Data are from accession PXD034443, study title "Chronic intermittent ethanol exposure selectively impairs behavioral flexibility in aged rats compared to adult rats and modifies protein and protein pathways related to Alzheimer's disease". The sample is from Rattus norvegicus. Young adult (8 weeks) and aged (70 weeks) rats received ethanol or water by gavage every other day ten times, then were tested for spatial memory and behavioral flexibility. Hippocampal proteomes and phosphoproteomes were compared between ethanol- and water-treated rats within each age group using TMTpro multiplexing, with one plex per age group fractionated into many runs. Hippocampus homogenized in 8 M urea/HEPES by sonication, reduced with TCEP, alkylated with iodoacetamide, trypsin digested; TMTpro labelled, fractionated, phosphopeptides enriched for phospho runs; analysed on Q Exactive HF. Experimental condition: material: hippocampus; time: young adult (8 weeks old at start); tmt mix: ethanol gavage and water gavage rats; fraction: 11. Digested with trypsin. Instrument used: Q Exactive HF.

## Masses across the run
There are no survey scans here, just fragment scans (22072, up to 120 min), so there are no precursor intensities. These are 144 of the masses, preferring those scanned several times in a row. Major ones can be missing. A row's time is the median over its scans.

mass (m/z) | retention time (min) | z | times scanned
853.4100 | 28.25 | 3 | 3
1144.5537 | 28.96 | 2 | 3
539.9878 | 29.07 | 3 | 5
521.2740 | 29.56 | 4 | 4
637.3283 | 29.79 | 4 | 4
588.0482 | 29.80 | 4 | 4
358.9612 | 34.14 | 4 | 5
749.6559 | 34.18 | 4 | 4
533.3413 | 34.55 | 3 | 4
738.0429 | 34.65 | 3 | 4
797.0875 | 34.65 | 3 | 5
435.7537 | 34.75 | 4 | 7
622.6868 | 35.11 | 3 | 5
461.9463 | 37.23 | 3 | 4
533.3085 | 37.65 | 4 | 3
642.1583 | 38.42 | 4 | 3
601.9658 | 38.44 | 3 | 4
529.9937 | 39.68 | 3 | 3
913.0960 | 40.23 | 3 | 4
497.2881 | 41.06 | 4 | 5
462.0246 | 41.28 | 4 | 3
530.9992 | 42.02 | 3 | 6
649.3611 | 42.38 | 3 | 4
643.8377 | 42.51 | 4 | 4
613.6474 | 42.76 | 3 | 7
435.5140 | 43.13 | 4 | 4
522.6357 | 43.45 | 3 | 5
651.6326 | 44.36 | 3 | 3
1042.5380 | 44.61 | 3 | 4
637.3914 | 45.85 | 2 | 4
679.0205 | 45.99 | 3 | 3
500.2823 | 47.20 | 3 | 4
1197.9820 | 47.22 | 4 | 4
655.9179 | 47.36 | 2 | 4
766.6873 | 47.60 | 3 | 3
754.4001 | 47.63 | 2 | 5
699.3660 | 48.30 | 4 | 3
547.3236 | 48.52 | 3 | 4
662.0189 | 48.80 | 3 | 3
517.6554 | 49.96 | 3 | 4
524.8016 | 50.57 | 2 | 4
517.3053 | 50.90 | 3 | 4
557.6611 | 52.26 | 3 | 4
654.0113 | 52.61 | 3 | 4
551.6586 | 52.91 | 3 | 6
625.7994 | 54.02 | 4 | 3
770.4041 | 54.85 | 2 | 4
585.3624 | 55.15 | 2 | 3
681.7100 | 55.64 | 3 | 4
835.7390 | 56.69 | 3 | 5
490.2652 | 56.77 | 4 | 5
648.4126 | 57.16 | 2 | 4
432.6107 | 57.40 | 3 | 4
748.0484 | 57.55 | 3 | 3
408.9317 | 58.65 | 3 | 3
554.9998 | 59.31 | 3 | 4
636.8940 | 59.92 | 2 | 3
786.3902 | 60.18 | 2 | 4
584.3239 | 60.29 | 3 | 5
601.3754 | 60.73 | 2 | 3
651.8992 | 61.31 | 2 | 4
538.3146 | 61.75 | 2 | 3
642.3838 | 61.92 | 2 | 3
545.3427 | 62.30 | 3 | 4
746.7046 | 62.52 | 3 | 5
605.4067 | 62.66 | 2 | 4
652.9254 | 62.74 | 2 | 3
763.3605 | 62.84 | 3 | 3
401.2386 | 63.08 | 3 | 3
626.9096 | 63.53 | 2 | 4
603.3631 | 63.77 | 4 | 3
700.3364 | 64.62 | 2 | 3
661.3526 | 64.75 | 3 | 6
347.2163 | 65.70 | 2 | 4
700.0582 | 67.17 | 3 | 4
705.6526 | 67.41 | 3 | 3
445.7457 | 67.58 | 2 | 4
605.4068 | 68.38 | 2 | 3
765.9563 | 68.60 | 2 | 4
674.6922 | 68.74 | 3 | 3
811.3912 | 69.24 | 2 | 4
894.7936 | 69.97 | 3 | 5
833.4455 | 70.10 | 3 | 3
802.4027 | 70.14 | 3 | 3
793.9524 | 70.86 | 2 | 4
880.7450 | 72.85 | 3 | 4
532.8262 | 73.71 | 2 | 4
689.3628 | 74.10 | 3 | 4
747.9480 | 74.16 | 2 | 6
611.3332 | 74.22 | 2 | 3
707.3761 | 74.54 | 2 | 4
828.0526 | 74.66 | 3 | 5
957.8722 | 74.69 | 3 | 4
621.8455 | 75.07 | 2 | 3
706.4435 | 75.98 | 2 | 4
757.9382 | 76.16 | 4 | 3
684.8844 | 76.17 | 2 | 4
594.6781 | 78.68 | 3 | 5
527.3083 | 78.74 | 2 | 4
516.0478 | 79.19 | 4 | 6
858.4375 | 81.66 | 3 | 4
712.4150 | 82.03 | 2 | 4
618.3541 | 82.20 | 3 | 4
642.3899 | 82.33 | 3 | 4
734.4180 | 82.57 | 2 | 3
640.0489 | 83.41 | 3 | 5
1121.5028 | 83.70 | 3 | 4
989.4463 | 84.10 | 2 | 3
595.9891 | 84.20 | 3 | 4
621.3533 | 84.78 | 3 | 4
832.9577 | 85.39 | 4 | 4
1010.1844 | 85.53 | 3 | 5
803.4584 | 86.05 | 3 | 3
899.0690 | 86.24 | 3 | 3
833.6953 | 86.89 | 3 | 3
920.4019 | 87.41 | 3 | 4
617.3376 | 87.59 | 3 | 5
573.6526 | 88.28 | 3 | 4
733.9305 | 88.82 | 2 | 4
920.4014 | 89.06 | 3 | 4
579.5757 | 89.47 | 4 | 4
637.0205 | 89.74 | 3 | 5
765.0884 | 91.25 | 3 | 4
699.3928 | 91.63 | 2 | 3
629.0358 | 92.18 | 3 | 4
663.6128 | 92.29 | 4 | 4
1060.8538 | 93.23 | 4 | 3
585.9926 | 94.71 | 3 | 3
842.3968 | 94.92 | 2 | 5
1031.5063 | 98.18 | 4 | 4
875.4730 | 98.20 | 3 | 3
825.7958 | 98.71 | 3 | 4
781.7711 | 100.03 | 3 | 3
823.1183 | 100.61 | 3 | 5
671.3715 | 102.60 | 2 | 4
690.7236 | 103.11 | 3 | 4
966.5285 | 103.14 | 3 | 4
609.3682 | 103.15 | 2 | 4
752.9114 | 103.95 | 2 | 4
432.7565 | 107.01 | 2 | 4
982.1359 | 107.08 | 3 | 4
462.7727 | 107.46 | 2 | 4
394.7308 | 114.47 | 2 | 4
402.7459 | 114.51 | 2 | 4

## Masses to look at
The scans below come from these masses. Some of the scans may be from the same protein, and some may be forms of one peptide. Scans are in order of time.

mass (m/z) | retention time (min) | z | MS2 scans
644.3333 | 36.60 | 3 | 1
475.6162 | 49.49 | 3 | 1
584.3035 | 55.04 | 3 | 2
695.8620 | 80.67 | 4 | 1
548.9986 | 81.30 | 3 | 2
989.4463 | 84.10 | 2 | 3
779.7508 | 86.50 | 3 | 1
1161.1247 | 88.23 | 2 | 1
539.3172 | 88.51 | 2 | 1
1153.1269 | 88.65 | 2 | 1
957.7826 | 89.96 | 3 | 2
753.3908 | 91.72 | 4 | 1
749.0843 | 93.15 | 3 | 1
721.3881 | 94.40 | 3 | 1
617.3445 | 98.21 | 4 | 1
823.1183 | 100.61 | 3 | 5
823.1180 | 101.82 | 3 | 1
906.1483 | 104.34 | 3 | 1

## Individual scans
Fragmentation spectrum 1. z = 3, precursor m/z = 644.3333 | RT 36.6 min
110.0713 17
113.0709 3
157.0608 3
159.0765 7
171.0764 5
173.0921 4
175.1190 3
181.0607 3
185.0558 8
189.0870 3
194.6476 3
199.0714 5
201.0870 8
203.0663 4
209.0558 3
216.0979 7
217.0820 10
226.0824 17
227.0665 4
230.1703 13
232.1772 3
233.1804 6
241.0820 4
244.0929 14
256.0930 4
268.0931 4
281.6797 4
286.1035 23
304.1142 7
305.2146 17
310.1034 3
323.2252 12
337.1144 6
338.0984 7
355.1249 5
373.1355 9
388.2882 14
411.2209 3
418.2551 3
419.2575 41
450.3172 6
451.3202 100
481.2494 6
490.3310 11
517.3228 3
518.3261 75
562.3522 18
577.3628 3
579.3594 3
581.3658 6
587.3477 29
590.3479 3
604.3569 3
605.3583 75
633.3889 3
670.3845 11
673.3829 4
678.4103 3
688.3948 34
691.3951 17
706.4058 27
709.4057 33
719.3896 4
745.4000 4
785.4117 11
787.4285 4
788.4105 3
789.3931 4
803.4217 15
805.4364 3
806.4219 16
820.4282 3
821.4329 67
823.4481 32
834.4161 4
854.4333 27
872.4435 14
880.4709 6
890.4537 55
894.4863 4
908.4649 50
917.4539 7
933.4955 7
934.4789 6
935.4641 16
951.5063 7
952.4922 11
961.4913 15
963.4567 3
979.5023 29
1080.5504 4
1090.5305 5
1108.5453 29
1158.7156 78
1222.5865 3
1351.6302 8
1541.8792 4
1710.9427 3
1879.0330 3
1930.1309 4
Match: (tmtpro)-NVSTDSAENEEK(tmtpro) (99%)
Protein: C-Jun-amino-terminal kinase-interacting protein 4 (Spag9, A0A0G2K6E8)
Fragment annotation: 451.3202: y1, 709.4057: y3, 823.4481: y4, 952.4922: y5, 419.2575: b1, 518.3261: b2, 605.3583: b3, 706.4058: b4, 821.4329: b5, 908.4649: b6, 979.5023: b7, 1108.5453: b8, 1222.5865: b9, 1351.6302: b10, 562.3522: y2-H2O, 281.6797: y2-H2O(2+), 691.3951: y3-H2O, 805.4364: y4-H2O, 806.4219: y4-NH3, 934.4789: y5-H2O, 935.4641: y5-NH3, 587.3477: b3-H2O, 688.3948: b4-H2O, 803.4217: b5-H2O, 890.4537: b6-H2O, 961.4913: b7-H2O, 1090.5305: b8-H2O, 490.3310: a2, 577.3628: a3, 678.4103: a4, 880.4709: a6, 951.5063: a7, 1080.5504: a8, 159.0765: SA internal, 171.0764: ST-H2O internal, 173.0921: AE-CO internal, 185.0558: DS-H2O internal, 189.0870: ST internal, 199.0714: TD-H2O internal, 201.0870: AE internal, 203.0663: DS internal, 216.0979: EN-CO internal, 217.0820: TD internal, 226.0824: EN-H2O internal, 244.0929: EN internal, 286.1035: STD-H2O internal, 304.1142: STD internal, 355.1249: ENE-H2O internal, 373.1355: ENE internal, 305.2146: cleaved tag

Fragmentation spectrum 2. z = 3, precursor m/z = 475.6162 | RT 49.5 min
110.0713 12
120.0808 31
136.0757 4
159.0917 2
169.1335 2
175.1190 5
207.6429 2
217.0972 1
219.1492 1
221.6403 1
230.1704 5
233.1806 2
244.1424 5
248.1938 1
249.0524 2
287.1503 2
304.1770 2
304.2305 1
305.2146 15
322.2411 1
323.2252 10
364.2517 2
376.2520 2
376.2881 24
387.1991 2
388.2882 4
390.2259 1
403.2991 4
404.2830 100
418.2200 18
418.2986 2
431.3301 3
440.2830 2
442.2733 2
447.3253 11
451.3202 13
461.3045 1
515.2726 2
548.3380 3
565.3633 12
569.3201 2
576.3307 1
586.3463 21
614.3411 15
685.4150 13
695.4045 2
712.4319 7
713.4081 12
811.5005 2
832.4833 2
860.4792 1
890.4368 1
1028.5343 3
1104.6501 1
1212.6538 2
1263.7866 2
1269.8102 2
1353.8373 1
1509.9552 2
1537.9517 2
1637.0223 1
Match: FRNPVVFNK(tmtpro) (99%)
Protein: EH domain binding protein 1 (Ehbp1, F1LVX2)
Fragment annotation: 451.3202: y1, 565.3633: y2, 712.4319: y3, 811.5005: y4, 304.1770: b2, 418.2200: b3, 515.2726: b4, 614.3411: b5, 713.4081: b6, 860.4792: b7, 548.3380: y2-NH3, 287.1503: b2-NH3, 695.4045: b6-H2O, 390.2259: a3, 586.3463: a5, 685.4150: a6, 832.4833: a7, 120.0808: imm. F, 305.2146: cleaved tag

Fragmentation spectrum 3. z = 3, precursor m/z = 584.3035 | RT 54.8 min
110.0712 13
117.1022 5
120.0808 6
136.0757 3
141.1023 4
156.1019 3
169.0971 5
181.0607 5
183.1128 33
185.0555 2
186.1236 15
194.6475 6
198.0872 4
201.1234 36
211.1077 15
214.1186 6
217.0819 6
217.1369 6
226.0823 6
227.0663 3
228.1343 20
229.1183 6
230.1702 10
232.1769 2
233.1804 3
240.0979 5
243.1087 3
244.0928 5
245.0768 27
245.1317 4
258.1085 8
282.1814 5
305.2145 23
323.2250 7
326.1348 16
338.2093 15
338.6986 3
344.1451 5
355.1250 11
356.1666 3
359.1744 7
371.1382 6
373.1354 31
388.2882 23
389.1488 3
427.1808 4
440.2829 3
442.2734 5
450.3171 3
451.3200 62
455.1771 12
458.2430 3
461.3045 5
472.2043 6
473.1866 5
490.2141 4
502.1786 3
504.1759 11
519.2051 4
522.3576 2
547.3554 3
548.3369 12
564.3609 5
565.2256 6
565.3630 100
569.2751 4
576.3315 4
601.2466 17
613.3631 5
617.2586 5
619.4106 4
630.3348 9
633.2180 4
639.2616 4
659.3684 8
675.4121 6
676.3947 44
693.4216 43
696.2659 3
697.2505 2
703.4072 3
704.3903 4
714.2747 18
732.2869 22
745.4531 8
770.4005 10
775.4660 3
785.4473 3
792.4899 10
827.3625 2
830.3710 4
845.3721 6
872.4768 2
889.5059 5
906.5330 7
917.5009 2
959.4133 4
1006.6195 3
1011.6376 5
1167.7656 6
Match: EVDEQMLNVQNK(tmtpro) (99%)
Protein: Tubulin beta-2A chain (Tubb2a, P85108) (or a close relative)
Fragment annotation: 451.3200: y1, 565.3630: y2, 693.4216: y3, 792.4899: y4, 906.5330: y5, 229.1183: b2, 344.1451: b3, 473.1866: b4, 601.2466: b5, 732.2869: b6, 845.3721: b7, 959.4133: b8, 547.3554: y2-H2O, 548.3369: y2-NH3, 675.4121: y3-H2O, 676.3947: y3-NH3, 338.6986: y3-NH3(2+), 775.4660: y4-NH3, 889.5059: y5-NH3, 211.1077: b2-H2O, 326.1348: b3-H2O, 455.1771: b4-H2O, 714.2747: b6-H2O, 827.3625: b7-H2O, 201.1234: a2, 186.1236: NV-CO internal, 214.1186: NV internal, 217.0819: DE-CO internal, 217.1369: ML-CO internal, 227.0663: DE-H2O internal, 228.1343: LN internal, 240.0979: EQ-H2O internal, 243.1087: QN internal, 245.0768: DE internal, 245.1317: ML internal, 258.1085: EQ internal, 355.1250: DEQ-H2O internal, 359.1744: MLN internal, 371.1382: EQM-H2O internal, 373.1354: DEQ internal, 389.1488: EQM internal, 458.2430: MLNV internal, 472.2043: VDEQ internal, 504.1759: DEQM internal, 305.2145: cleaved tag

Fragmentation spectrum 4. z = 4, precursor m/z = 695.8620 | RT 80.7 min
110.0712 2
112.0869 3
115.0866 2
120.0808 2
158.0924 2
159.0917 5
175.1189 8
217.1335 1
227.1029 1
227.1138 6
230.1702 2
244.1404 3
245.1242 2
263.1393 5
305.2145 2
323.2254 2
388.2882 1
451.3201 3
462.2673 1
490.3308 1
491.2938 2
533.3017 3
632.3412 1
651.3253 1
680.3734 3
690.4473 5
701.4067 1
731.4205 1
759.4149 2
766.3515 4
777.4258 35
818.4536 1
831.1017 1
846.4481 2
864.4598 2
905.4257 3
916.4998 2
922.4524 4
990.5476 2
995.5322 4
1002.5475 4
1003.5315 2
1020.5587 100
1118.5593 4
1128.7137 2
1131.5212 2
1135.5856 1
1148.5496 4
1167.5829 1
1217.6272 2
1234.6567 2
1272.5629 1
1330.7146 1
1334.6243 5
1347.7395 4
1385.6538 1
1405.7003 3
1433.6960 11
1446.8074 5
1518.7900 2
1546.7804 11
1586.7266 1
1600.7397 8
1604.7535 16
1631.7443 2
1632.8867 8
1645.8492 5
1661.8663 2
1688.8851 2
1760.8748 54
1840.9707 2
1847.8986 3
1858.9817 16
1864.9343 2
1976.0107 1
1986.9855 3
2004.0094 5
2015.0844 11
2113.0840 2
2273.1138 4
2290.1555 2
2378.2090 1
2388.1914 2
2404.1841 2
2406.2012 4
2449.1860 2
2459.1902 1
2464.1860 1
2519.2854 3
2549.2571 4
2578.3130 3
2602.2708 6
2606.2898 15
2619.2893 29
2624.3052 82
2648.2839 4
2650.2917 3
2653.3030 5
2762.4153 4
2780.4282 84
Match: (tmtpro)-WC(cam)DRPEWVLVDSRPFASLSR (99%)
Protein: Glucose-6-phosphatase 3 (G6pc3, Q6AZ83)
Fragment annotation: 175.1189: y1, 462.2673: y4, 533.3017: y5, 680.3734: y6, 777.4258: y7, 1020.5587: y9, 1135.5856: y10, 1234.6567: y11, 1347.7395: y12, 1446.8074: y13, 1632.8867: y14, 1858.9817: y16, 2015.0844: y17, 2290.1555: y19, 491.2938: b1, 651.3253: b2, 766.3515: b3, 922.4524: b4, 1148.5496: b6, 1334.6243: b7, 1433.6960: b8, 1546.7804: b9, 1645.8492: b10, 1760.8748: b11, 1847.8986: b12, 2004.0094: b13, 2406.2012: b17, 2519.2854: b18, 158.0924: y1-NH3, 244.1404: y2-H2O, 245.1242: y2-NH3, 759.4149: y7-H2O, 916.4998: y8-NH3, 1002.5475: y9-H2O, 1003.5315: y9-NH3, 1118.5593: y10-NH3, 1217.6272: y11-NH3, 1330.7146: y12-NH3, 1840.9707: y16-H2O, 2113.0840: y18-NH3, 2273.1138: y19-NH3, 905.4257: b4-NH3, 1131.5212: b6-NH3, 1986.9855: b13-NH3, 2388.1914: b17-H2O, 1405.7003: a8, 1518.7900: a9, 1976.0107: a13, 2378.2090: a17, 2780.4282: prec, 227.1029: PE internal, 112.0869: imm. R-NH3, 120.0808: imm. F, 159.0917: imm. W, 305.2145: cleaved tag

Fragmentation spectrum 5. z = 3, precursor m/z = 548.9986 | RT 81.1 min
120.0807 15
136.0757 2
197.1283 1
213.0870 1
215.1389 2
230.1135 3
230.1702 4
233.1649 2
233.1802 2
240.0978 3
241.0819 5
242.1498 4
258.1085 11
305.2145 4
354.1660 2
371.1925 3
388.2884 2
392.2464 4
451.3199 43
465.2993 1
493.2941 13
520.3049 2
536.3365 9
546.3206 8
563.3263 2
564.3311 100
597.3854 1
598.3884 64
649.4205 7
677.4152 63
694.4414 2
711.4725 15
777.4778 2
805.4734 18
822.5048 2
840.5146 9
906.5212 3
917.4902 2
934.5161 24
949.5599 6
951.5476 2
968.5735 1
Match: (tmtpro)-STAIQELFK(tmtpro) (99%)
Protein: Tubulin beta-2A chain (Tubb2a, P85108) (or a close relative)
Fragment annotation: 451.3199: y1, 598.3884: y2, 711.4725: y3, 840.5146: y4, 968.5735: y5, 392.2464: b1, 493.2941: b2, 564.3311: b3, 677.4152: b4, 805.4734: b5, 934.5161: b6, 694.4414: y3-NH3, 822.5048: y4-H2O, 951.5476: y5-NH3, 546.3206: b3-H2O, 917.4902: b6-NH3, 465.2993: a2, 536.3365: a3, 649.4205: a4, 777.4778: a5, 906.5212: a6, 230.1135: QE-CO internal, 240.0978: QE-H2O internal, 242.1498: IQ internal, 258.1085: QE internal, 371.1925: IQE internal, 120.0807: imm. F, 305.2145: cleaved tag

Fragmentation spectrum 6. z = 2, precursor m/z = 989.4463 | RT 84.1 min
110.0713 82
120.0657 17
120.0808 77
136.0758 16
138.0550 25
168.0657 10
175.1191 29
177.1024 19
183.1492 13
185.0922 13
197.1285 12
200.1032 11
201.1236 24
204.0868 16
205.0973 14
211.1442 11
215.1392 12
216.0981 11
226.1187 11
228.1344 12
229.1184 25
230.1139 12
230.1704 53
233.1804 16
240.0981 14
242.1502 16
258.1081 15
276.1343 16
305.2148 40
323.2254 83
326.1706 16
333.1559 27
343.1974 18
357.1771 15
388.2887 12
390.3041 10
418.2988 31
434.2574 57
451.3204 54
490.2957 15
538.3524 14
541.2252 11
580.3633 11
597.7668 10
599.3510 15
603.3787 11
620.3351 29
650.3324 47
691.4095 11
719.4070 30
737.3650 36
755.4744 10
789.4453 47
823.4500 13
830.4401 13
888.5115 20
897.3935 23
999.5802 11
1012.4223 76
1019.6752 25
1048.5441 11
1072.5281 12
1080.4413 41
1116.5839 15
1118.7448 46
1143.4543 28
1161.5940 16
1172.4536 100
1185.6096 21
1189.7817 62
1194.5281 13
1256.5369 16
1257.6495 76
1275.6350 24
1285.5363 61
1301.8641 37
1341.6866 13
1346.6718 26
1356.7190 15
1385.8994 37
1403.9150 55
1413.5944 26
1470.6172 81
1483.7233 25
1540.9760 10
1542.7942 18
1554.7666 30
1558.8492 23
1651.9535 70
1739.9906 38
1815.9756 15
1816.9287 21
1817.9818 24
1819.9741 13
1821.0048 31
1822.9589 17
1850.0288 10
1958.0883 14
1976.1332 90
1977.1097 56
Match: (tmtpro)-ESESC(cam)DC(cam)LQGFQLT (99%)
Protein: Tubulin beta-2A chain (Tubb2a, P85108) (or a close relative)
Fragment annotation: 120.0657: y1, 434.2574: b1, 650.3324: b3, 737.3650: b4, 897.3935: b5, 1012.4223: b6, 1172.4536: b7, 1285.5363: b8, 1413.5944: b9, 1470.6172: b10, 215.1392: y2-H2O, 343.1974: y3-H2O, 333.1559: QGF internal, 120.0808: imm. F, 305.2148: cleaved tag

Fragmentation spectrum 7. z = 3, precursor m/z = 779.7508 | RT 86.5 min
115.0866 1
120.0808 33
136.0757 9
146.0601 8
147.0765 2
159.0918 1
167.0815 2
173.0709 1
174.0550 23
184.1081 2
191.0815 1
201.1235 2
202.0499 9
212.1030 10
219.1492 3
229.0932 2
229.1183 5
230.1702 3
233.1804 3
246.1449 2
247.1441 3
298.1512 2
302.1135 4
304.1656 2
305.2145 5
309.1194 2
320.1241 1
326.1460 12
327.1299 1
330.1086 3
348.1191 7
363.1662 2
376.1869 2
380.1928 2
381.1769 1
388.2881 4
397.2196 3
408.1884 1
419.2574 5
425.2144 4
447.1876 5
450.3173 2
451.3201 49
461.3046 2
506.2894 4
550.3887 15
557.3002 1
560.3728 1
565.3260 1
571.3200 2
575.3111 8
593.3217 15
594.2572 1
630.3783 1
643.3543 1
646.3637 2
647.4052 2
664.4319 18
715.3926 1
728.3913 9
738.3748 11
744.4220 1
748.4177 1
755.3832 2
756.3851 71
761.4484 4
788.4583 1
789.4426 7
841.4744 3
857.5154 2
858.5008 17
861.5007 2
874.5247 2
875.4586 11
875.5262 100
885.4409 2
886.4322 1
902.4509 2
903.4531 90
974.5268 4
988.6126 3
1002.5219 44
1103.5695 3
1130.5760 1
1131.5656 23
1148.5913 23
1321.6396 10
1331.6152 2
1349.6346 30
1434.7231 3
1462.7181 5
Match: (tmtpro)-NSSYFVEW(diox)IPNNVK(tmtpro) (90%)
Protein: Tubulin beta-2A chain (Tubb2a, P85108) (or a close relative)
Fragment annotation: 451.3201: y1, 550.3887: y2, 664.4319: y3, 875.5262: y5, 988.6126: y6, 419.2574: b1, 506.2894: b2, 593.3217: b3, 756.3851: b4, 903.4531: b5, 1002.5219: b6, 1131.5656: b7, 1349.6346: b8, 1462.7181: b9, 647.4052: y3-NH3, 761.4484: y4-NH3, 858.5008: y5-NH3, 575.3111: b3-H2O, 738.3748: b4-H2O, 885.4409: b5-H2O, 886.4322: b5-NH3, 1331.6152: b8-H2O, 565.3260: a3, 728.3913: a4, 875.4586: a5, 974.5268: a6, 1103.5695: a7, 1321.6396: a8, 1434.7231: a9, 184.1081: PN-CO internal, 201.1235: VE-CO internal, 212.1030: PN internal, 219.1492: FV-CO internal, 229.0932: NN internal, 229.1183: VE internal, 247.1441: FV internal, 320.1241: EW(diox)-CO internal, 326.1460: PNN internal, 330.1086: EW(diox)-H2O internal, 348.1191: EW(diox) internal, 376.1869: FVE internal, 425.2144: PNNV internal, 447.1876: VEW(diox) internal, 594.2572: FVEW(diox) internal, 120.0808: imm. F, 136.0757: imm. Y, 159.0918: imm. W, 305.2145: cleaved tag

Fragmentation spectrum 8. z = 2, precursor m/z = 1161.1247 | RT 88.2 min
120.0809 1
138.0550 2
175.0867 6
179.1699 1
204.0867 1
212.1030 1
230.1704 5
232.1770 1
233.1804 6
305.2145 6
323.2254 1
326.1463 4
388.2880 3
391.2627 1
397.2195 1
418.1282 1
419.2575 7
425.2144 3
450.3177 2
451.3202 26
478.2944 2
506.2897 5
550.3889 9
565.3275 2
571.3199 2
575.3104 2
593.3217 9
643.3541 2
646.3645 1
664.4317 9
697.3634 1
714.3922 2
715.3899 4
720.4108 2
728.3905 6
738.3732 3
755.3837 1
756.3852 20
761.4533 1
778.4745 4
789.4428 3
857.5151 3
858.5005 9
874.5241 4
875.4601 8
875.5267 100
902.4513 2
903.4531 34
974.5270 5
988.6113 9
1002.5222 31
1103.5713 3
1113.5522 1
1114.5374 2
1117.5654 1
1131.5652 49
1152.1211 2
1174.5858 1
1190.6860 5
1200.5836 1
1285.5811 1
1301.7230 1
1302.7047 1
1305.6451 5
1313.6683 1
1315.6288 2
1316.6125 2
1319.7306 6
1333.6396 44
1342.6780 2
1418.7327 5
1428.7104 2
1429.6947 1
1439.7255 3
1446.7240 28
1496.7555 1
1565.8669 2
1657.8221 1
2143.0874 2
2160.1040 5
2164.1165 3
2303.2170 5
Relative to scan 7, the neutral mass is about 16.00 Da lighter. The peaks in common include that scan's b5, b6, b7, y1, y2, y3, y5 and y6. Moved by the same mass: scan 7's b8 to 1333.6396, b9 to 1446.7240.
Match: (tmtpro)-NSSYFVEW(ox)IPNNVK(tmtpro) (90%)
Protein: Tubulin beta-2A chain (Tubb2a, P85108) (or a close relative)
Fragment annotation: 451.3202: y1, 550.3889: y2, 664.4317: y3, 778.4745: y4, 875.5267: y5, 988.6113: y6, 1190.6860: y7, 1319.7306: y8, 1565.8669: y10, 419.2575: b1, 506.2897: b2, 593.3217: b3, 756.3852: b4, 903.4531: b5, 1002.5222: b6, 1131.5652: b7, 1333.6396: b8, 1446.7240: b9, 1657.8221: b11, 761.4533: y4-NH3, 858.5005: y5-NH3, 1301.7230: y8-H2O, 1302.7047: y8-NH3, 575.3104: b3-H2O, 738.3732: b4-H2O, 1113.5522: b7-H2O, 1114.5374: b7-NH3, 1315.6288: b8-H2O, 1316.6125: b8-NH3, 1428.7104: b9-H2O, 1429.6947: b9-NH3, 391.2627: a1, 478.2944: a2, 565.3275: a3, 728.3905: a4, 875.4601: a5, 974.5270: a6, 1103.5713: a7, 1305.6451: a8, 1418.7327: a9, 1152.1211: prec-H2O(2+), 212.1030: PN internal, 326.1463: PNN internal, 425.2144: PNNV internal, 120.0809: imm. F, 305.2145: cleaved tag

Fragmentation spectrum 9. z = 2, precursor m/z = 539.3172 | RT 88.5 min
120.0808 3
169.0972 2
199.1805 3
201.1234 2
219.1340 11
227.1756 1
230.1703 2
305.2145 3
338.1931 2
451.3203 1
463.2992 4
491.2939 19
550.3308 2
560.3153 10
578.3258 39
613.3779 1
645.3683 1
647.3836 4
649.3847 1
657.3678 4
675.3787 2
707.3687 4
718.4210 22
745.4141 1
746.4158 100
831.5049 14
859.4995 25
Match: (tmtpro)-WSPAIIS (98%)
Protein: Cyclin Y (Ccny, A0A8I5ZU57)
Fragment annotation: 219.1340: y2, 491.2939: b1, 578.3258: b2, 675.3787: b3, 746.4158: b4, 859.4995: b5, 201.1234: y2-H2O, 560.3153: b2-H2O, 657.3678: b3-H2O, 463.2992: a1, 550.3308: a2, 647.3836: a3, 718.4210: a4, 831.5049: a5, 169.0972: PA internal, 199.1805: II-CO internal, 227.1756: II internal, 305.2145: cleaved tag

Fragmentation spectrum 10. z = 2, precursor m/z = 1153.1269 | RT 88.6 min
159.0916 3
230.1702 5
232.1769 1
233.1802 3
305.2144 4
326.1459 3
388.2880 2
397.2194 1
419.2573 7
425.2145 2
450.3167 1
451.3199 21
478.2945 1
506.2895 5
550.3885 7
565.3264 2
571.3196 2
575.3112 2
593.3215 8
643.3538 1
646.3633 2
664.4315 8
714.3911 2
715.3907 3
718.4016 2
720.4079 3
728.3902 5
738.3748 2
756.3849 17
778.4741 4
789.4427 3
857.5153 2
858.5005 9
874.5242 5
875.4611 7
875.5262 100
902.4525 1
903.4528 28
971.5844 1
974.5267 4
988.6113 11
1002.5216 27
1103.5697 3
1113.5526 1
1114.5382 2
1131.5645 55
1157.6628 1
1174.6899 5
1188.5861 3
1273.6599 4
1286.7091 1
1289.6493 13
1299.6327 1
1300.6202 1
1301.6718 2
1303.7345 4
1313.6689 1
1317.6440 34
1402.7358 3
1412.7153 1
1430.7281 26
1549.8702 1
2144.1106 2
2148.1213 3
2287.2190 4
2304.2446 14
Compared with scan 8, the neutral mass is about 16.00 Da lighter. The peaks in common include scan 8's b6, b7, y1, y2, y3, y4, y5 and y6. Shifted by that mass: scan 8's b8 to 1317.6440, b9 to 1430.7281, y7 to 1174.6899, y8 to 1303.7345, y10 to 1549.8702.
Match: (tmtpro)-NSSYFVEWIPNNVK(tmtpro) (99%)
Protein: Tubulin beta-2A chain (Tubb2a, P85108) (or a close relative)
Fragment annotation: 451.3199: y1, 550.3885: y2, 664.4315: y3, 778.4741: y4, 875.5262: y5, 988.6113: y6, 1174.6899: y7, 1303.7345: y8, 1549.8702: y10, 419.2573: b1, 506.2895: b2, 593.3215: b3, 756.3849: b4, 903.4528: b5, 1002.5216: b6, 1131.5645: b7, 1317.6440: b8, 1430.7281: b9, 858.5005: y5-NH3, 971.5844: y6-NH3, 1157.6628: y7-NH3, 1286.7091: y8-NH3, 575.3112: b3-H2O, 738.3748: b4-H2O, 1113.5526: b7-H2O, 1114.5382: b7-NH3, 1299.6327: b8-H2O, 1300.6202: b8-NH3, 1412.7153: b9-H2O, 478.2945: a2, 565.3264: a3, 728.3902: a4, 875.4611: a5, 974.5267: a6, 1103.5697: a7, 1289.6493: a8, 1402.7358: a9, 326.1459: PNN internal, 425.2145: PNNV internal, 159.0916: imm. W, 305.2144: cleaved tag

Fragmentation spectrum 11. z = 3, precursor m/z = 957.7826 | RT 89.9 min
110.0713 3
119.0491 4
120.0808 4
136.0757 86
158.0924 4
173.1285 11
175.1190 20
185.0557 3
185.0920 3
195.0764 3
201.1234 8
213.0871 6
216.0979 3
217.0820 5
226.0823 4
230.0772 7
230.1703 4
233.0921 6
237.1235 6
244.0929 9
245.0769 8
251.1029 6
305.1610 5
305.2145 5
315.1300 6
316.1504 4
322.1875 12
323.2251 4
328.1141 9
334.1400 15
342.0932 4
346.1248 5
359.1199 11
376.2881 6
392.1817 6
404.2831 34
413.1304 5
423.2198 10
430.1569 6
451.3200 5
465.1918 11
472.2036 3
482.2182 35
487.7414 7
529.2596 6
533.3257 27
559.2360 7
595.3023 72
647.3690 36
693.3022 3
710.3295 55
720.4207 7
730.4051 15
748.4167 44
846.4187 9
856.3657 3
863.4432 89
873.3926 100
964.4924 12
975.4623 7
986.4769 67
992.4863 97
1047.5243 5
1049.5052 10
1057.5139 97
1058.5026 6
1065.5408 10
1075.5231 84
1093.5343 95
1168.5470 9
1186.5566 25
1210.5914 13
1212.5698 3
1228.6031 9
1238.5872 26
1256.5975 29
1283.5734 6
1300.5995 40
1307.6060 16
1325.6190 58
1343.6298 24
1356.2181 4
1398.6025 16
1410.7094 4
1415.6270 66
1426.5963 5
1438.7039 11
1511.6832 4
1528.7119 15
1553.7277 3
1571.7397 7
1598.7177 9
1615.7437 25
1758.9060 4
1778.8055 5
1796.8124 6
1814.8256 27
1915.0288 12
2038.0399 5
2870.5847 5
Match: (tmtpro)-VENTDETYSIDNEALYDIC(cam)FR (99%)
Protein: Tubulin beta-2A chain (Tubb2a, P85108)
Fragment annotation: 175.1190: y1, 322.1875: y2, 482.2182: y3, 595.3023: y4, 710.3295: y5, 873.3926: y6, 986.4769: y7, 1057.5139: y8, 529.2596: y8(2+), 1186.5566: y9, 1300.5995: y10, 1415.6270: y11, 1528.7119: y12, 1615.7437: y13, 1778.8055: y14, 404.2831: b1, 533.3257: b2, 647.3690: b3, 748.4167: b4, 863.4432: b5, 992.4863: b6, 1093.5343: b7, 1256.5975: b8, 1343.6298: b9, 1571.7397: b11, 1814.8256: b13, 158.0924: y1-NH3, 305.1610: y2-NH3, 465.1918: y3-NH3, 693.3022: y5-NH3, 856.3657: y6-NH3, 1168.5470: y9-H2O, 1283.5734: y10-NH3, 1398.6025: y11-NH3, 1511.6832: y12-NH3, 1598.7177: y13-NH3, 730.4051: b4-H2O, 846.4187: b5-NH3, 975.4623: b6-NH3, 1075.5231: b7-H2O, 1238.5872: b8-H2O, 1325.6190: b9-H2O, 1438.7039: b10-H2O, 1553.7277: b11-H2O, 1796.8124: b13-H2O, 376.2881: a1, 720.4207: a4, 964.4924: a6, 1065.5408: a7, 1228.6031: a8, 173.1285: SI-CO internal, 201.1234: SI internal, 216.0979: NT internal, 217.0820: TD internal, 226.0823: EN-H2O internal, 230.0772: DN internal, 233.0921: YS-H2O internal, 244.0929: EN internal, 245.0769: DE internal, 251.1029: YS internal, 315.1300: NEA internal, 316.1504: SID internal, 328.1141: TDE-H2O internal, 346.1248: TDE internal, 359.1199: DNE internal, 392.1817: LYD internal, 430.1569: DNEA internal, 472.2036: IDNE internal, 120.0808: imm. F, 136.0757: imm. Y, 305.2145: cleaved tag

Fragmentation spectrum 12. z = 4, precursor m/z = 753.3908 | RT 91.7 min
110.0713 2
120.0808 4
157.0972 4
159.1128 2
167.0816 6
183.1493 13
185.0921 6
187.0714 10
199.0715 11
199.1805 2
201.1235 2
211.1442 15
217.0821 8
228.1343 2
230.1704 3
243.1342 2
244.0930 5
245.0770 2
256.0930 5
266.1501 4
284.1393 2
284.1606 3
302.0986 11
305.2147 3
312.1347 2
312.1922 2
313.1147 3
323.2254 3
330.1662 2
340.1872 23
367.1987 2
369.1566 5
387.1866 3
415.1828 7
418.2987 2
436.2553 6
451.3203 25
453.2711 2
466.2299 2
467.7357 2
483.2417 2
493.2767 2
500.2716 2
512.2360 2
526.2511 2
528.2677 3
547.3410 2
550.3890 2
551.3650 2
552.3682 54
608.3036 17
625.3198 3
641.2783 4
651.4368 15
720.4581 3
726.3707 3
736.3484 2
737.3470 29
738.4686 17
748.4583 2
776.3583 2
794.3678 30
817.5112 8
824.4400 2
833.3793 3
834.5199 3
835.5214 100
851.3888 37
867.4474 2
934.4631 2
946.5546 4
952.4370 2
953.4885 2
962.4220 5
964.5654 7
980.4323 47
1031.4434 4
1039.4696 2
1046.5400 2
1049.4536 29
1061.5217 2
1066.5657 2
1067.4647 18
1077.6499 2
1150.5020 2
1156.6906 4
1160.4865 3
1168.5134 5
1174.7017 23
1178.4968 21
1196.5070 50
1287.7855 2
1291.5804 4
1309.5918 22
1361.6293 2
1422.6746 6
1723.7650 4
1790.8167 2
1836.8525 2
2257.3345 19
Match: (tmtpro)-MGDEGGESELLGEDLPLEPSVTK(tmtpro) (99%)
Protein: C-Jun-amino-terminal kinase-interacting protein 4 (Spag9, A0A0G2K6E8)
Fragment annotation: 451.3203: y1, 552.3682: y2, 651.4368: y3, 738.4686: y4, 835.5214: y5, 964.5654: y6, 1077.6499: y7, 1174.7017: y8, 1287.7855: y9, 436.2553: b1, 493.2767: b2, 608.3036: b3, 737.3470: b4, 794.3678: b5, 851.3888: b6, 980.4323: b7, 1067.4647: b8, 1196.5070: b9, 1309.5918: b10, 1422.6746: b11, 1723.7650: b14, 1836.8525: b15, 720.4581: y4-H2O, 817.5112: y5-H2O, 946.5546: y6-H2O, 1156.6906: y8-H2O, 776.3583: b5-H2O, 833.3793: b6-H2O, 962.4220: b7-H2O, 1049.4536: b8-H2O, 1178.4968: b9-H2O, 1291.5804: b10-H2O, 952.4370: a7, 1039.4696: a8, 1168.5134: a9, 157.0972: PS-CO internal, 167.0816: PS-H2O internal, 183.1493: LP-CO internal, 185.0921: PS internal, 187.0714: EG internal, 199.0715: ES-H2O internal, 201.1235: VT internal, 211.1442: LP internal, 217.0821: ES internal, 243.1342: EL internal, 244.0930: EGG internal, 245.0770: DE internal, 266.1501: PSV-H2O internal, 284.1606: PSV internal, 302.0986: GDE internal, 330.1662: SEL internal, 340.1872: PLE internal, 415.1828: LGED internal, 453.2711: LPLE internal, 305.2147: cleaved tag

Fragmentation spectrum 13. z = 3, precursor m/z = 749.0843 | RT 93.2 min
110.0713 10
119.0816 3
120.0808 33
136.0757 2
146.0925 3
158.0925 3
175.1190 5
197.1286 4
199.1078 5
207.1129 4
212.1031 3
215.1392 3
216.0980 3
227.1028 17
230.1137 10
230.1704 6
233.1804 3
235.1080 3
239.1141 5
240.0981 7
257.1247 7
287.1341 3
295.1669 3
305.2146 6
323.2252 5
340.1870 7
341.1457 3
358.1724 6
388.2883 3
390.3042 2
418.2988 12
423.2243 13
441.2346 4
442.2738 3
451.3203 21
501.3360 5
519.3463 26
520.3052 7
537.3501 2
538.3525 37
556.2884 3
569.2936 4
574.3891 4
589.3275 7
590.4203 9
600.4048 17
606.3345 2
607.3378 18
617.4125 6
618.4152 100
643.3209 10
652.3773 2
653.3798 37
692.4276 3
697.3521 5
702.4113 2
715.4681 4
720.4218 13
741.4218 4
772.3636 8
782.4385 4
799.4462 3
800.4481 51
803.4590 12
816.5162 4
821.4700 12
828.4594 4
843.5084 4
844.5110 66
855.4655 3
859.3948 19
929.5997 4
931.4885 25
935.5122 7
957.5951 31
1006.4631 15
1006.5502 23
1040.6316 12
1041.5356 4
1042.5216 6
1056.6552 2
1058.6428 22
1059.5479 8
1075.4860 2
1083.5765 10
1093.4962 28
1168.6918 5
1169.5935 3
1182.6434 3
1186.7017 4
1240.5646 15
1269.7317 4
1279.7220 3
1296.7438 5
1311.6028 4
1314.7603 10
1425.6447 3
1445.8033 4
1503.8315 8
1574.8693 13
Match: (tmtpro)-LTVPELTQQMFDSK(tmtpro) (99%)
Protein: Tubulin beta-2A chain (Tubb2a, P85108) (or a close relative)
Fragment annotation: 451.3203: y1, 538.3525: y2, 653.3798: y3, 800.4481: y4, 931.4885: y5, 1059.5479: y6, 418.2988: b1, 519.3463: b2, 618.4152: b3, 715.4681: b4, 844.5110: b5, 957.5951: b6, 1058.6428: b7, 1186.7017: b8, 1314.7603: b9, 1445.8033: b10, 782.4385: y4-H2O, 1041.5356: y6-H2O, 1042.5216: y6-NH3, 1169.5935: y7-H2O, 501.3360: b2-H2O, 600.4048: b3-H2O, 1040.6316: b7-H2O, 1168.6918: b8-H2O, 1296.7438: b9-H2O, 1574.8693: b11-H2O, 390.3042: a1, 590.4203: a3, 816.5162: a5, 929.5997: a6, 197.1286: VP internal, 199.1078: PE-CO internal, 212.1031: TQ-H2O internal, 215.1392: LT internal, 227.1028: PE internal, 230.1137: TQ internal, 257.1247: QQ internal, 340.1870: PEL internal, 358.1724: TQQ internal, 441.2346: PELT internal, 569.2936: PELTQ internal, 697.3521: PELTQQ internal, 120.0808: imm. F, 305.2146: cleaved tag

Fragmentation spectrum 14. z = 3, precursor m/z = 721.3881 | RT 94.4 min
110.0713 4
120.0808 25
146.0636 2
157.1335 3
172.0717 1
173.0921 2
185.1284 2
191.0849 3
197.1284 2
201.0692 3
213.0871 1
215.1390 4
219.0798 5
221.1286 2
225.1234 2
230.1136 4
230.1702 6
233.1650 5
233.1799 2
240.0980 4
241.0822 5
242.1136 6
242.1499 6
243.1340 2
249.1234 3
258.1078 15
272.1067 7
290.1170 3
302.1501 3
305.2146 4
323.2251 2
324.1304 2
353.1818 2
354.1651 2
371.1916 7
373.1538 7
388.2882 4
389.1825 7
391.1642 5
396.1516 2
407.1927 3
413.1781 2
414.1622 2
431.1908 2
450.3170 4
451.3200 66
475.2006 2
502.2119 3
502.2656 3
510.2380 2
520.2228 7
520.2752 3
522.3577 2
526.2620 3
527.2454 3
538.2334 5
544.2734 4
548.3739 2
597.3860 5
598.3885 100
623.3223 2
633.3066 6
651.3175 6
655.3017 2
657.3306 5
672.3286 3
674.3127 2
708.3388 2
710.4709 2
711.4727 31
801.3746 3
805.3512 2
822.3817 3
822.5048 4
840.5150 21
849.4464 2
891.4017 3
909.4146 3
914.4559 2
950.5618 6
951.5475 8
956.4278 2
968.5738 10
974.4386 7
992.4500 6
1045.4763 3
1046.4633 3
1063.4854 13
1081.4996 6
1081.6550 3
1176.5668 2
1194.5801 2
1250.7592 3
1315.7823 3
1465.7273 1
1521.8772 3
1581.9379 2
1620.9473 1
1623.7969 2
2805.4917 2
Relative to scan 5, the neutral mass is about 517.17 Da heavier. Recurring here: that scan's y1, y2, y3, y4 and y5. Moved by the same mass: scan 5's b1 to 909.4146 (b9 here), b3 to 1081.4996 (b11 here), b4 to 1194.5801 (b12 here).
Match: MSATFIGNSTAIQELFK(tmtpro) (99%)
Protein: Tubulin beta-2A chain (Tubb2a, P85108) (or a close relative)
Fragment annotation: 451.3200: y1, 598.3885: y2, 711.4727: y3, 840.5150: y4, 968.5738: y5, 1081.6550: y6, 219.0798: b2, 290.1170: b3, 391.1642: b4, 538.2334: b5, 651.3175: b6, 708.3388: b7, 822.3817: b8, 909.4146: b9, 1081.4996: b11, 1194.5801: b12, 822.5048: y4-H2O, 950.5618: y5-H2O, 951.5475: y5-NH3, 201.0692: b2-H2O, 272.1067: b3-H2O, 373.1538: b4-H2O, 520.2228: b5-H2O, 633.3066: b6-H2O, 805.3512: b8-NH3, 891.4017: b9-H2O, 992.4500: b10-H2O, 1063.4854: b11-H2O, 1176.5668: b12-H2O, 191.0849: a2, 510.2380: a5, 623.3223: a6, 157.1335: AI-CO internal, 172.0717: GN internal, 173.0921: AT internal, 185.1284: AI internal, 215.1390: EL-CO internal, 221.1286: TF-CO internal, 225.1234: EL-H2O internal, 230.1136: QE-CO internal, 240.0980: QE-H2O internal, 242.1499: IQ internal, 243.1340: EL internal, 249.1234: TF internal, 258.1078: QE internal, 353.1818: IQE-H2O internal, 371.1916: IQE internal, 407.1927: SATF internal, 120.0808: imm. F, 305.2146: cleaved tag

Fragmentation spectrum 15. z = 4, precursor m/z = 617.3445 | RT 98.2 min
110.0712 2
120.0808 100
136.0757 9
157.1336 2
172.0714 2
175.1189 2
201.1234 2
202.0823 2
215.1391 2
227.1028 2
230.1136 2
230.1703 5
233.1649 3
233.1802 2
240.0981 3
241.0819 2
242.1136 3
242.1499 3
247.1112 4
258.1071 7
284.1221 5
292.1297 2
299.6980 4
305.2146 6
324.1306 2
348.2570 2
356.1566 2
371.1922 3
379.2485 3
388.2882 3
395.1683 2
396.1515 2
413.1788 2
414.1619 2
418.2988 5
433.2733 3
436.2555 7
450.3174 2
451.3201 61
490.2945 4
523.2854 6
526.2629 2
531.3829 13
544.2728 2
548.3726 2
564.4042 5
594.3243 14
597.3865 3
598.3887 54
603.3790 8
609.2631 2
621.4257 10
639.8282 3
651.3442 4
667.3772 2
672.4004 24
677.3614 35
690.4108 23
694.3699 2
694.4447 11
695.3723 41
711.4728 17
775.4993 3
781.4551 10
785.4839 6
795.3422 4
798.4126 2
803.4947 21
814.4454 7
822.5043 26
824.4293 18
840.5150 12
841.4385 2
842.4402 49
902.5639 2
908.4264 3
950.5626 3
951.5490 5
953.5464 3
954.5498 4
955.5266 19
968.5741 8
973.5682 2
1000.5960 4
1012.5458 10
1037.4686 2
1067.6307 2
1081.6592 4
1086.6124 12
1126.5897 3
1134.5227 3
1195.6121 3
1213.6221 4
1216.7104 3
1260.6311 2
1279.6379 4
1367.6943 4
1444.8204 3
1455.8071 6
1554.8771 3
Relative to scan 5, the neutral mass is about 821.37 Da heavier. Shared peaks include that scan's y1, y2, y3, y4 and y5. Shifted by that mass: that scan's b1 to 1213.6221 (b9 here).
Match: (tmtpro)-MASTFIGNSTAIQELFK(tmtpro) (55%); or (tmtpro)-MSATFIGNSTAIQELFK(tmtpro) (30%); or something else (15%)
Fragment annotation for the first candidate: 451.3201: y1, 598.3887: y2, 299.6980: y2(2+), 711.4728: y3, 840.5150: y4, 968.5741: y5, 1081.6592: y6, 436.2555: b1, 594.3243: b3, 695.3723: b4, 842.4402: b5, 955.5266: b6, 1012.5458: b7, 1126.5897: b8, 1213.6221: b9, 694.4447: y3-NH3, 822.5043: y4-H2O, 950.5626: y5-H2O, 951.5490: y5-NH3, 677.3614: b4-H2O, 824.4293: b5-H2O, 1195.6121: b9-H2O, 1367.6943: b11-H2O, 667.3772: a4, 814.4454: a5, 172.0714: GN internal, 202.0823: NS internal, 230.1136: QE-CO internal, 240.0981: QE-H2O internal, 242.1499: IQ internal, 258.1071: QE internal, 371.1922: IQE internal, 120.0808: imm. F, 305.2146: cleaved tag

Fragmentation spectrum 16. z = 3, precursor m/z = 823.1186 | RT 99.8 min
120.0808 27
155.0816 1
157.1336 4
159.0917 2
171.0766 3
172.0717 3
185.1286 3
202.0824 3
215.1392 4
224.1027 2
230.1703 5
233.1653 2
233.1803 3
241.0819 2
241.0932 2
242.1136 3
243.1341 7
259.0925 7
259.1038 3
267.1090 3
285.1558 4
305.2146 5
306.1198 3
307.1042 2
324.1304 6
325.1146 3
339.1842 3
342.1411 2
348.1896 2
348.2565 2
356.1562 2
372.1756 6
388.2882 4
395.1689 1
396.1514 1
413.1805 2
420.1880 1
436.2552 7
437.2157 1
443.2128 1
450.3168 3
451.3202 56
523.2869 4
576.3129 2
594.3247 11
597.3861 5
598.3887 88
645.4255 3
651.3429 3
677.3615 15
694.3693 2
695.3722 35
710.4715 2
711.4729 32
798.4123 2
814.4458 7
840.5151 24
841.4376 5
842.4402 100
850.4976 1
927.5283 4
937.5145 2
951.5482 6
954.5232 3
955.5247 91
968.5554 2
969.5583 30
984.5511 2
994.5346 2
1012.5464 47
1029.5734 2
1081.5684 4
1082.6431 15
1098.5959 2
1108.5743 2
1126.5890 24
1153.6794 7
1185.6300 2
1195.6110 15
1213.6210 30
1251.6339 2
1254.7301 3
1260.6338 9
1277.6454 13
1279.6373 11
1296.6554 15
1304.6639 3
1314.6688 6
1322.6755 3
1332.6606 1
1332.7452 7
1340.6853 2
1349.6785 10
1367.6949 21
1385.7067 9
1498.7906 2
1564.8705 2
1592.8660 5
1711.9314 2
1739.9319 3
Against scan 14, this peptide measures about 305.19 Da heavier. Shared peaks include that scan's y1, y2, y3 and y4.
Match: (tmtpro)-MSATFIGNSTAIQ(deam)ELFK(tmtpro) (99%)
Protein: Tubulin beta-2A chain (Tubb2a, P85108) (or a close relative)
Fragment annotation: 451.3202: y1, 598.3887: y2, 711.4729: y3, 840.5151: y4, 969.5583: y5, 1082.6431: y6, 1153.6794: y7, 1254.7301: y8, 937.5145: y14(2+), 436.2552: b1, 523.2869: b2, 594.3247: b3, 695.3722: b4, 842.4402: b5, 955.5247: b6, 1012.5464: b7, 1126.5890: b8, 1213.6210: b9, 1314.6688: b10, 1385.7067: b11, 1498.7906: b12, 951.5482: y5-H2O, 576.3129: b3-H2O, 677.3615: b4-H2O, 994.5346: b7-H2O, 1108.5743: b8-H2O, 1195.6110: b9-H2O, 1296.6554: b10-H2O, 1367.6949: b11-H2O, 814.4458: a5, 927.5283: a6, 984.5511: a7, 1098.5959: a8, 1185.6300: a9, 157.1336: AI-CO internal, 172.0717: GN internal, 185.1286: AI internal, 202.0824: NS internal, 215.1392: IQ(deam)-CO internal, 241.0819: Q(deam)E-H2O internal, 241.0932: GNS-H2O internal, 243.1341: IQ(deam) internal, 259.0925: Q(deam)E internal, 259.1038: GNS internal, 285.1558: IGN internal, 372.1756: IQ(deam)E internal, 443.2128: AIQ(deam)E internal, 120.0808: imm. F, 305.2146: cleaved tag

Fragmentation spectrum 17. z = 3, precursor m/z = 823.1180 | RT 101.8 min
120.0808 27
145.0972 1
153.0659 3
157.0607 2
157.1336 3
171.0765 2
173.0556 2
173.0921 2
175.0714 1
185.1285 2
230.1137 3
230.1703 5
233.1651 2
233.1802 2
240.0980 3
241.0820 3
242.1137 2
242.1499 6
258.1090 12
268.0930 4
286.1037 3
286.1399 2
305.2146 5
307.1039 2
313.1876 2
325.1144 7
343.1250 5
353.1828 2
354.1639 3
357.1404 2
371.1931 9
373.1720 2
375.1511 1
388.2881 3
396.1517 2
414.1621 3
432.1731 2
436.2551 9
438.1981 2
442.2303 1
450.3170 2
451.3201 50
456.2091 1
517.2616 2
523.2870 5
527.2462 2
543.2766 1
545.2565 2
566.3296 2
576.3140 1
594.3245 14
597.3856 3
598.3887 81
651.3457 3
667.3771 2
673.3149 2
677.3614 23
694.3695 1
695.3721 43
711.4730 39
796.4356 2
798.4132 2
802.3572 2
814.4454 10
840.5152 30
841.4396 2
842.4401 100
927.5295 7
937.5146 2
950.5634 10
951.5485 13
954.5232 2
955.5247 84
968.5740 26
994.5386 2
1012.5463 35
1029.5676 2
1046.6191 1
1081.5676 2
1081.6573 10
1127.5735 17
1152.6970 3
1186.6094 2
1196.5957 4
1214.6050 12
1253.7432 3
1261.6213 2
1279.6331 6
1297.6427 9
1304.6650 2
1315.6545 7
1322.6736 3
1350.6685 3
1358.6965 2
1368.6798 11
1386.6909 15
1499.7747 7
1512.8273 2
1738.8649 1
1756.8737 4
The same precursor as scan 16, but 2 min later. A modification may sit on another residue here, which would move the fragments between the two sites. Shared peaks include that scan's b5, b6, b7, y1, y2, y3, y4 and y14(2+).
Match: (tmtpro)-MSATFIGN(deam)STAIQELFK(tmtpro) (99%)
Protein: Tubulin beta-2A chain (Tubb2a, P85108) (or a close relative)
Fragment annotation: 451.3201: y1, 598.3887: y2, 711.4730: y3, 840.5152: y4, 968.5740: y5, 1081.6573: y6, 1152.6970: y7, 1253.7432: y8, 1512.8273: y11, 937.5146: y14(2+), 436.2551: b1, 523.2870: b2, 594.3245: b3, 695.3721: b4, 842.4401: b5, 955.5247: b6, 1012.5463: b7, 1127.5735: b8, 1214.6050: b9, 1315.6545: b10, 1386.6909: b11, 1499.7747: b12, 1756.8737: b14, 950.5634: y5-H2O, 951.5485: y5-NH3, 576.3140: b3-H2O, 677.3614: b4-H2O, 994.5386: b7-H2O, 1196.5957: b9-H2O, 1297.6427: b10-H2O, 1368.6798: b11-H2O, 1738.8649: b14-H2O, 566.3296: a3, 667.3771: a4, 814.4454: a5, 927.5295: a6, 1186.6094: a9, 1358.6965: a11, 145.0972: AT-CO internal, 157.1336: AI-CO internal, 173.0556: GN(deam) internal, 173.0921: AT internal, 185.1285: AI internal, 230.1137: QE-CO internal, 240.0980: QE-H2O internal, 242.1499: IQ internal, 258.1090: QE internal, 286.1399: IGN(deam) internal, 313.1876: AIQ internal, 353.1828: IQE-H2O internal, 371.1931: IQE internal, 373.1720: IGN(deam)S internal, 375.1511: N(deam)STA internal, 442.2303: AIQE internal, 120.0808: imm. F, 305.2146: cleaved tag

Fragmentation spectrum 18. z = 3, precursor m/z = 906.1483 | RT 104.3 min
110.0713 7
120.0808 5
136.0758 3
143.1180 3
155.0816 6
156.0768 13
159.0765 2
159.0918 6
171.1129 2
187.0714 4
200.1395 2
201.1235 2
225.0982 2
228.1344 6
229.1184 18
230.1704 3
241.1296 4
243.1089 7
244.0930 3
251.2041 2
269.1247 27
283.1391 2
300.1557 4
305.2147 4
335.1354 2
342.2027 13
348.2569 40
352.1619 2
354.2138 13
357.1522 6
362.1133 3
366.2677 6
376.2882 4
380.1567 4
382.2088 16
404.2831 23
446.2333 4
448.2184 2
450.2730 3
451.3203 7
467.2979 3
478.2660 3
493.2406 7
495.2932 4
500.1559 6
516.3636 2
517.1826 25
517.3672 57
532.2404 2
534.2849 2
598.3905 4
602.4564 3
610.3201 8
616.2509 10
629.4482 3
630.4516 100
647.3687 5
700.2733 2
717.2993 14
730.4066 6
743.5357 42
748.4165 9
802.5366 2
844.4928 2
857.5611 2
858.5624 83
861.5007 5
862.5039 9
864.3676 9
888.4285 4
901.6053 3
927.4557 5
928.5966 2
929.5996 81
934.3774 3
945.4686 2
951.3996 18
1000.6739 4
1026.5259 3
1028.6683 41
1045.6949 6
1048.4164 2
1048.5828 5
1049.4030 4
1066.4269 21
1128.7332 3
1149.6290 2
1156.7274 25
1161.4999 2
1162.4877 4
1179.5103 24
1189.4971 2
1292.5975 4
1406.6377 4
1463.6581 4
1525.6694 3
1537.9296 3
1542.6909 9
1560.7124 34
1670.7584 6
Match: (tmtpro)-VIIIDAVQPGNILDSFTVC(cam)NSH (99%)
Protein: C-Jun-amino-terminal kinase-interacting protein 4 (Spag9, A0A0G2K6E8)
Fragment annotation: 156.0768: y1, 243.1089: y2, 357.1522: y3, 517.1826: y4, 616.2509: y5, 717.2993: y6, 864.3676: y7, 951.3996: y8, 1066.4269: y9, 1179.5103: y10, 1292.5975: y11, 1406.6377: y12, 1463.6581: y13, 1560.7124: y14, 404.2831: b1, 517.3672: b2, 630.4516: b3, 743.5357: b4, 858.5624: b5, 929.5996: b6, 1028.6683: b7, 1156.7274: b8, 1537.9296: b12, 225.0982: y2-H2O, 500.1559: y4-NH3, 700.2733: y6-NH3, 934.3774: y8-NH3, 1048.4164: y9-H2O, 1049.4030: y9-NH3, 1161.4999: y10-H2O, 1162.4877: y10-NH3, 1542.6909: y14-H2O, 1670.7584: y15-H2O, 376.2882: a1, 602.4564: a3, 901.6053: a6, 1000.6739: a7, 1128.7332: a8, 143.1180: AV-CO internal, 155.0816: PG internal, 159.0765: DA-CO internal, 171.1129: AV internal, 187.0714: DA internal, 200.1395: VQ-CO internal, 201.1235: TV internal, 228.1344: VQ internal, 229.1184: ID internal, 269.1247: PGN internal, 283.1391: QPG internal, 300.1557: IDA internal, 342.2027: IID internal, 362.1133: C(cam)NS internal, 382.2088: VQPG internal, 495.2932: PGNIL internal, 610.3201: PGNILD internal, 110.0713: imm. H, 120.0808: imm. F, 305.2147: cleaved tag

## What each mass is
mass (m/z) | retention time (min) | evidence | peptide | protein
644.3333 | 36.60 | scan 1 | (tmtpro)-NVSTDSAENEEK(tmtpro) | Spag9
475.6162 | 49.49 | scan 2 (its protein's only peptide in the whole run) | FRNPVVFNK(tmtpro) | Ehbp1 (rests on one peptide)
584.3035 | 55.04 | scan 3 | EVDEQMLNVQNK(tmtpro) | Tubb2a (or a close relative)
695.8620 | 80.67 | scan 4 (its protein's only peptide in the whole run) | (tmtpro)-WC(cam)DRPEWVLVDSRPFASLSR | G6pc3 (rests on one peptide)
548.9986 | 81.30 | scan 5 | (tmtpro)-STAIQELFK(tmtpro) | Tubb2a (or a close relative)
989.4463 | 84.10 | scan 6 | (tmtpro)-ESESC(cam)DC(cam)LQGFQLT | Tubb2a (or a close relative)
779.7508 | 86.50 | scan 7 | (tmtpro)-NSSYFVEW(diox)IPNNVK(tmtpro) | Tubb2a (or a close relative)
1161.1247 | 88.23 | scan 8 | (tmtpro)-NSSYFVEW(ox)IPNNVK(tmtpro) | Tubb2a (or a close relative)
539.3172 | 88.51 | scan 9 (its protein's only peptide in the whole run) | (tmtpro)-WSPAIIS | Ccny (rests on one peptide)
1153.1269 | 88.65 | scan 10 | (tmtpro)-NSSYFVEWIPNNVK(tmtpro) | Tubb2a (or a close relative)
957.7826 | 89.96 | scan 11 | (tmtpro)-VENTDETYSIDNEALYDIC(cam)FR | Tubb2a
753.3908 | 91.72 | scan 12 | (tmtpro)-MGDEGGESELLGEDLPLEPSVTK(tmtpro) | Spag9
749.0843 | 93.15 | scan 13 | (tmtpro)-LTVPELTQQMFDSK(tmtpro) | Tubb2a (or a close relative)
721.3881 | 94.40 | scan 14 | MSATFIGNSTAIQELFK(tmtpro) | Tubb2a (or a close relative)
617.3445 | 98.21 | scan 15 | (tmtpro)-MASTFIGNSTAIQELFK(tmtpro) (uncertain) | -
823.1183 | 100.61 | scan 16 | (tmtpro)-MSATFIGNSTAIQ(deam)ELFK(tmtpro) | Tubb2a (or a close relative)
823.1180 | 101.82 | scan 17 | (tmtpro)-MSATFIGN(deam)STAIQELFK(tmtpro) | Tubb2a (or a close relative)
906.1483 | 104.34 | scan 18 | (tmtpro)-VIIIDAVQPGNILDSFTVC(cam)NSH | Spag9

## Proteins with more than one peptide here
- Scans 1, 12 and 18: 3 peptides of C-Jun-amino-terminal kinase-interacting protein 4 (Spag9, A0A0G2K6E8). These scans cover residues 327-338, 774-795 and 1300-1322 of its 1352 residues.
- Scans 3, 5, 6, 7, 8, 10, 11, 13, 14, 16 and 17: 7 peptides of Tubulin beta-2A chain (Tubb2a, P85108). These scans cover residues 123-136, 193-213, 284-297, 325-350 and 363-379 of its 445 residues. 6 of the peptides could also come from a close relative.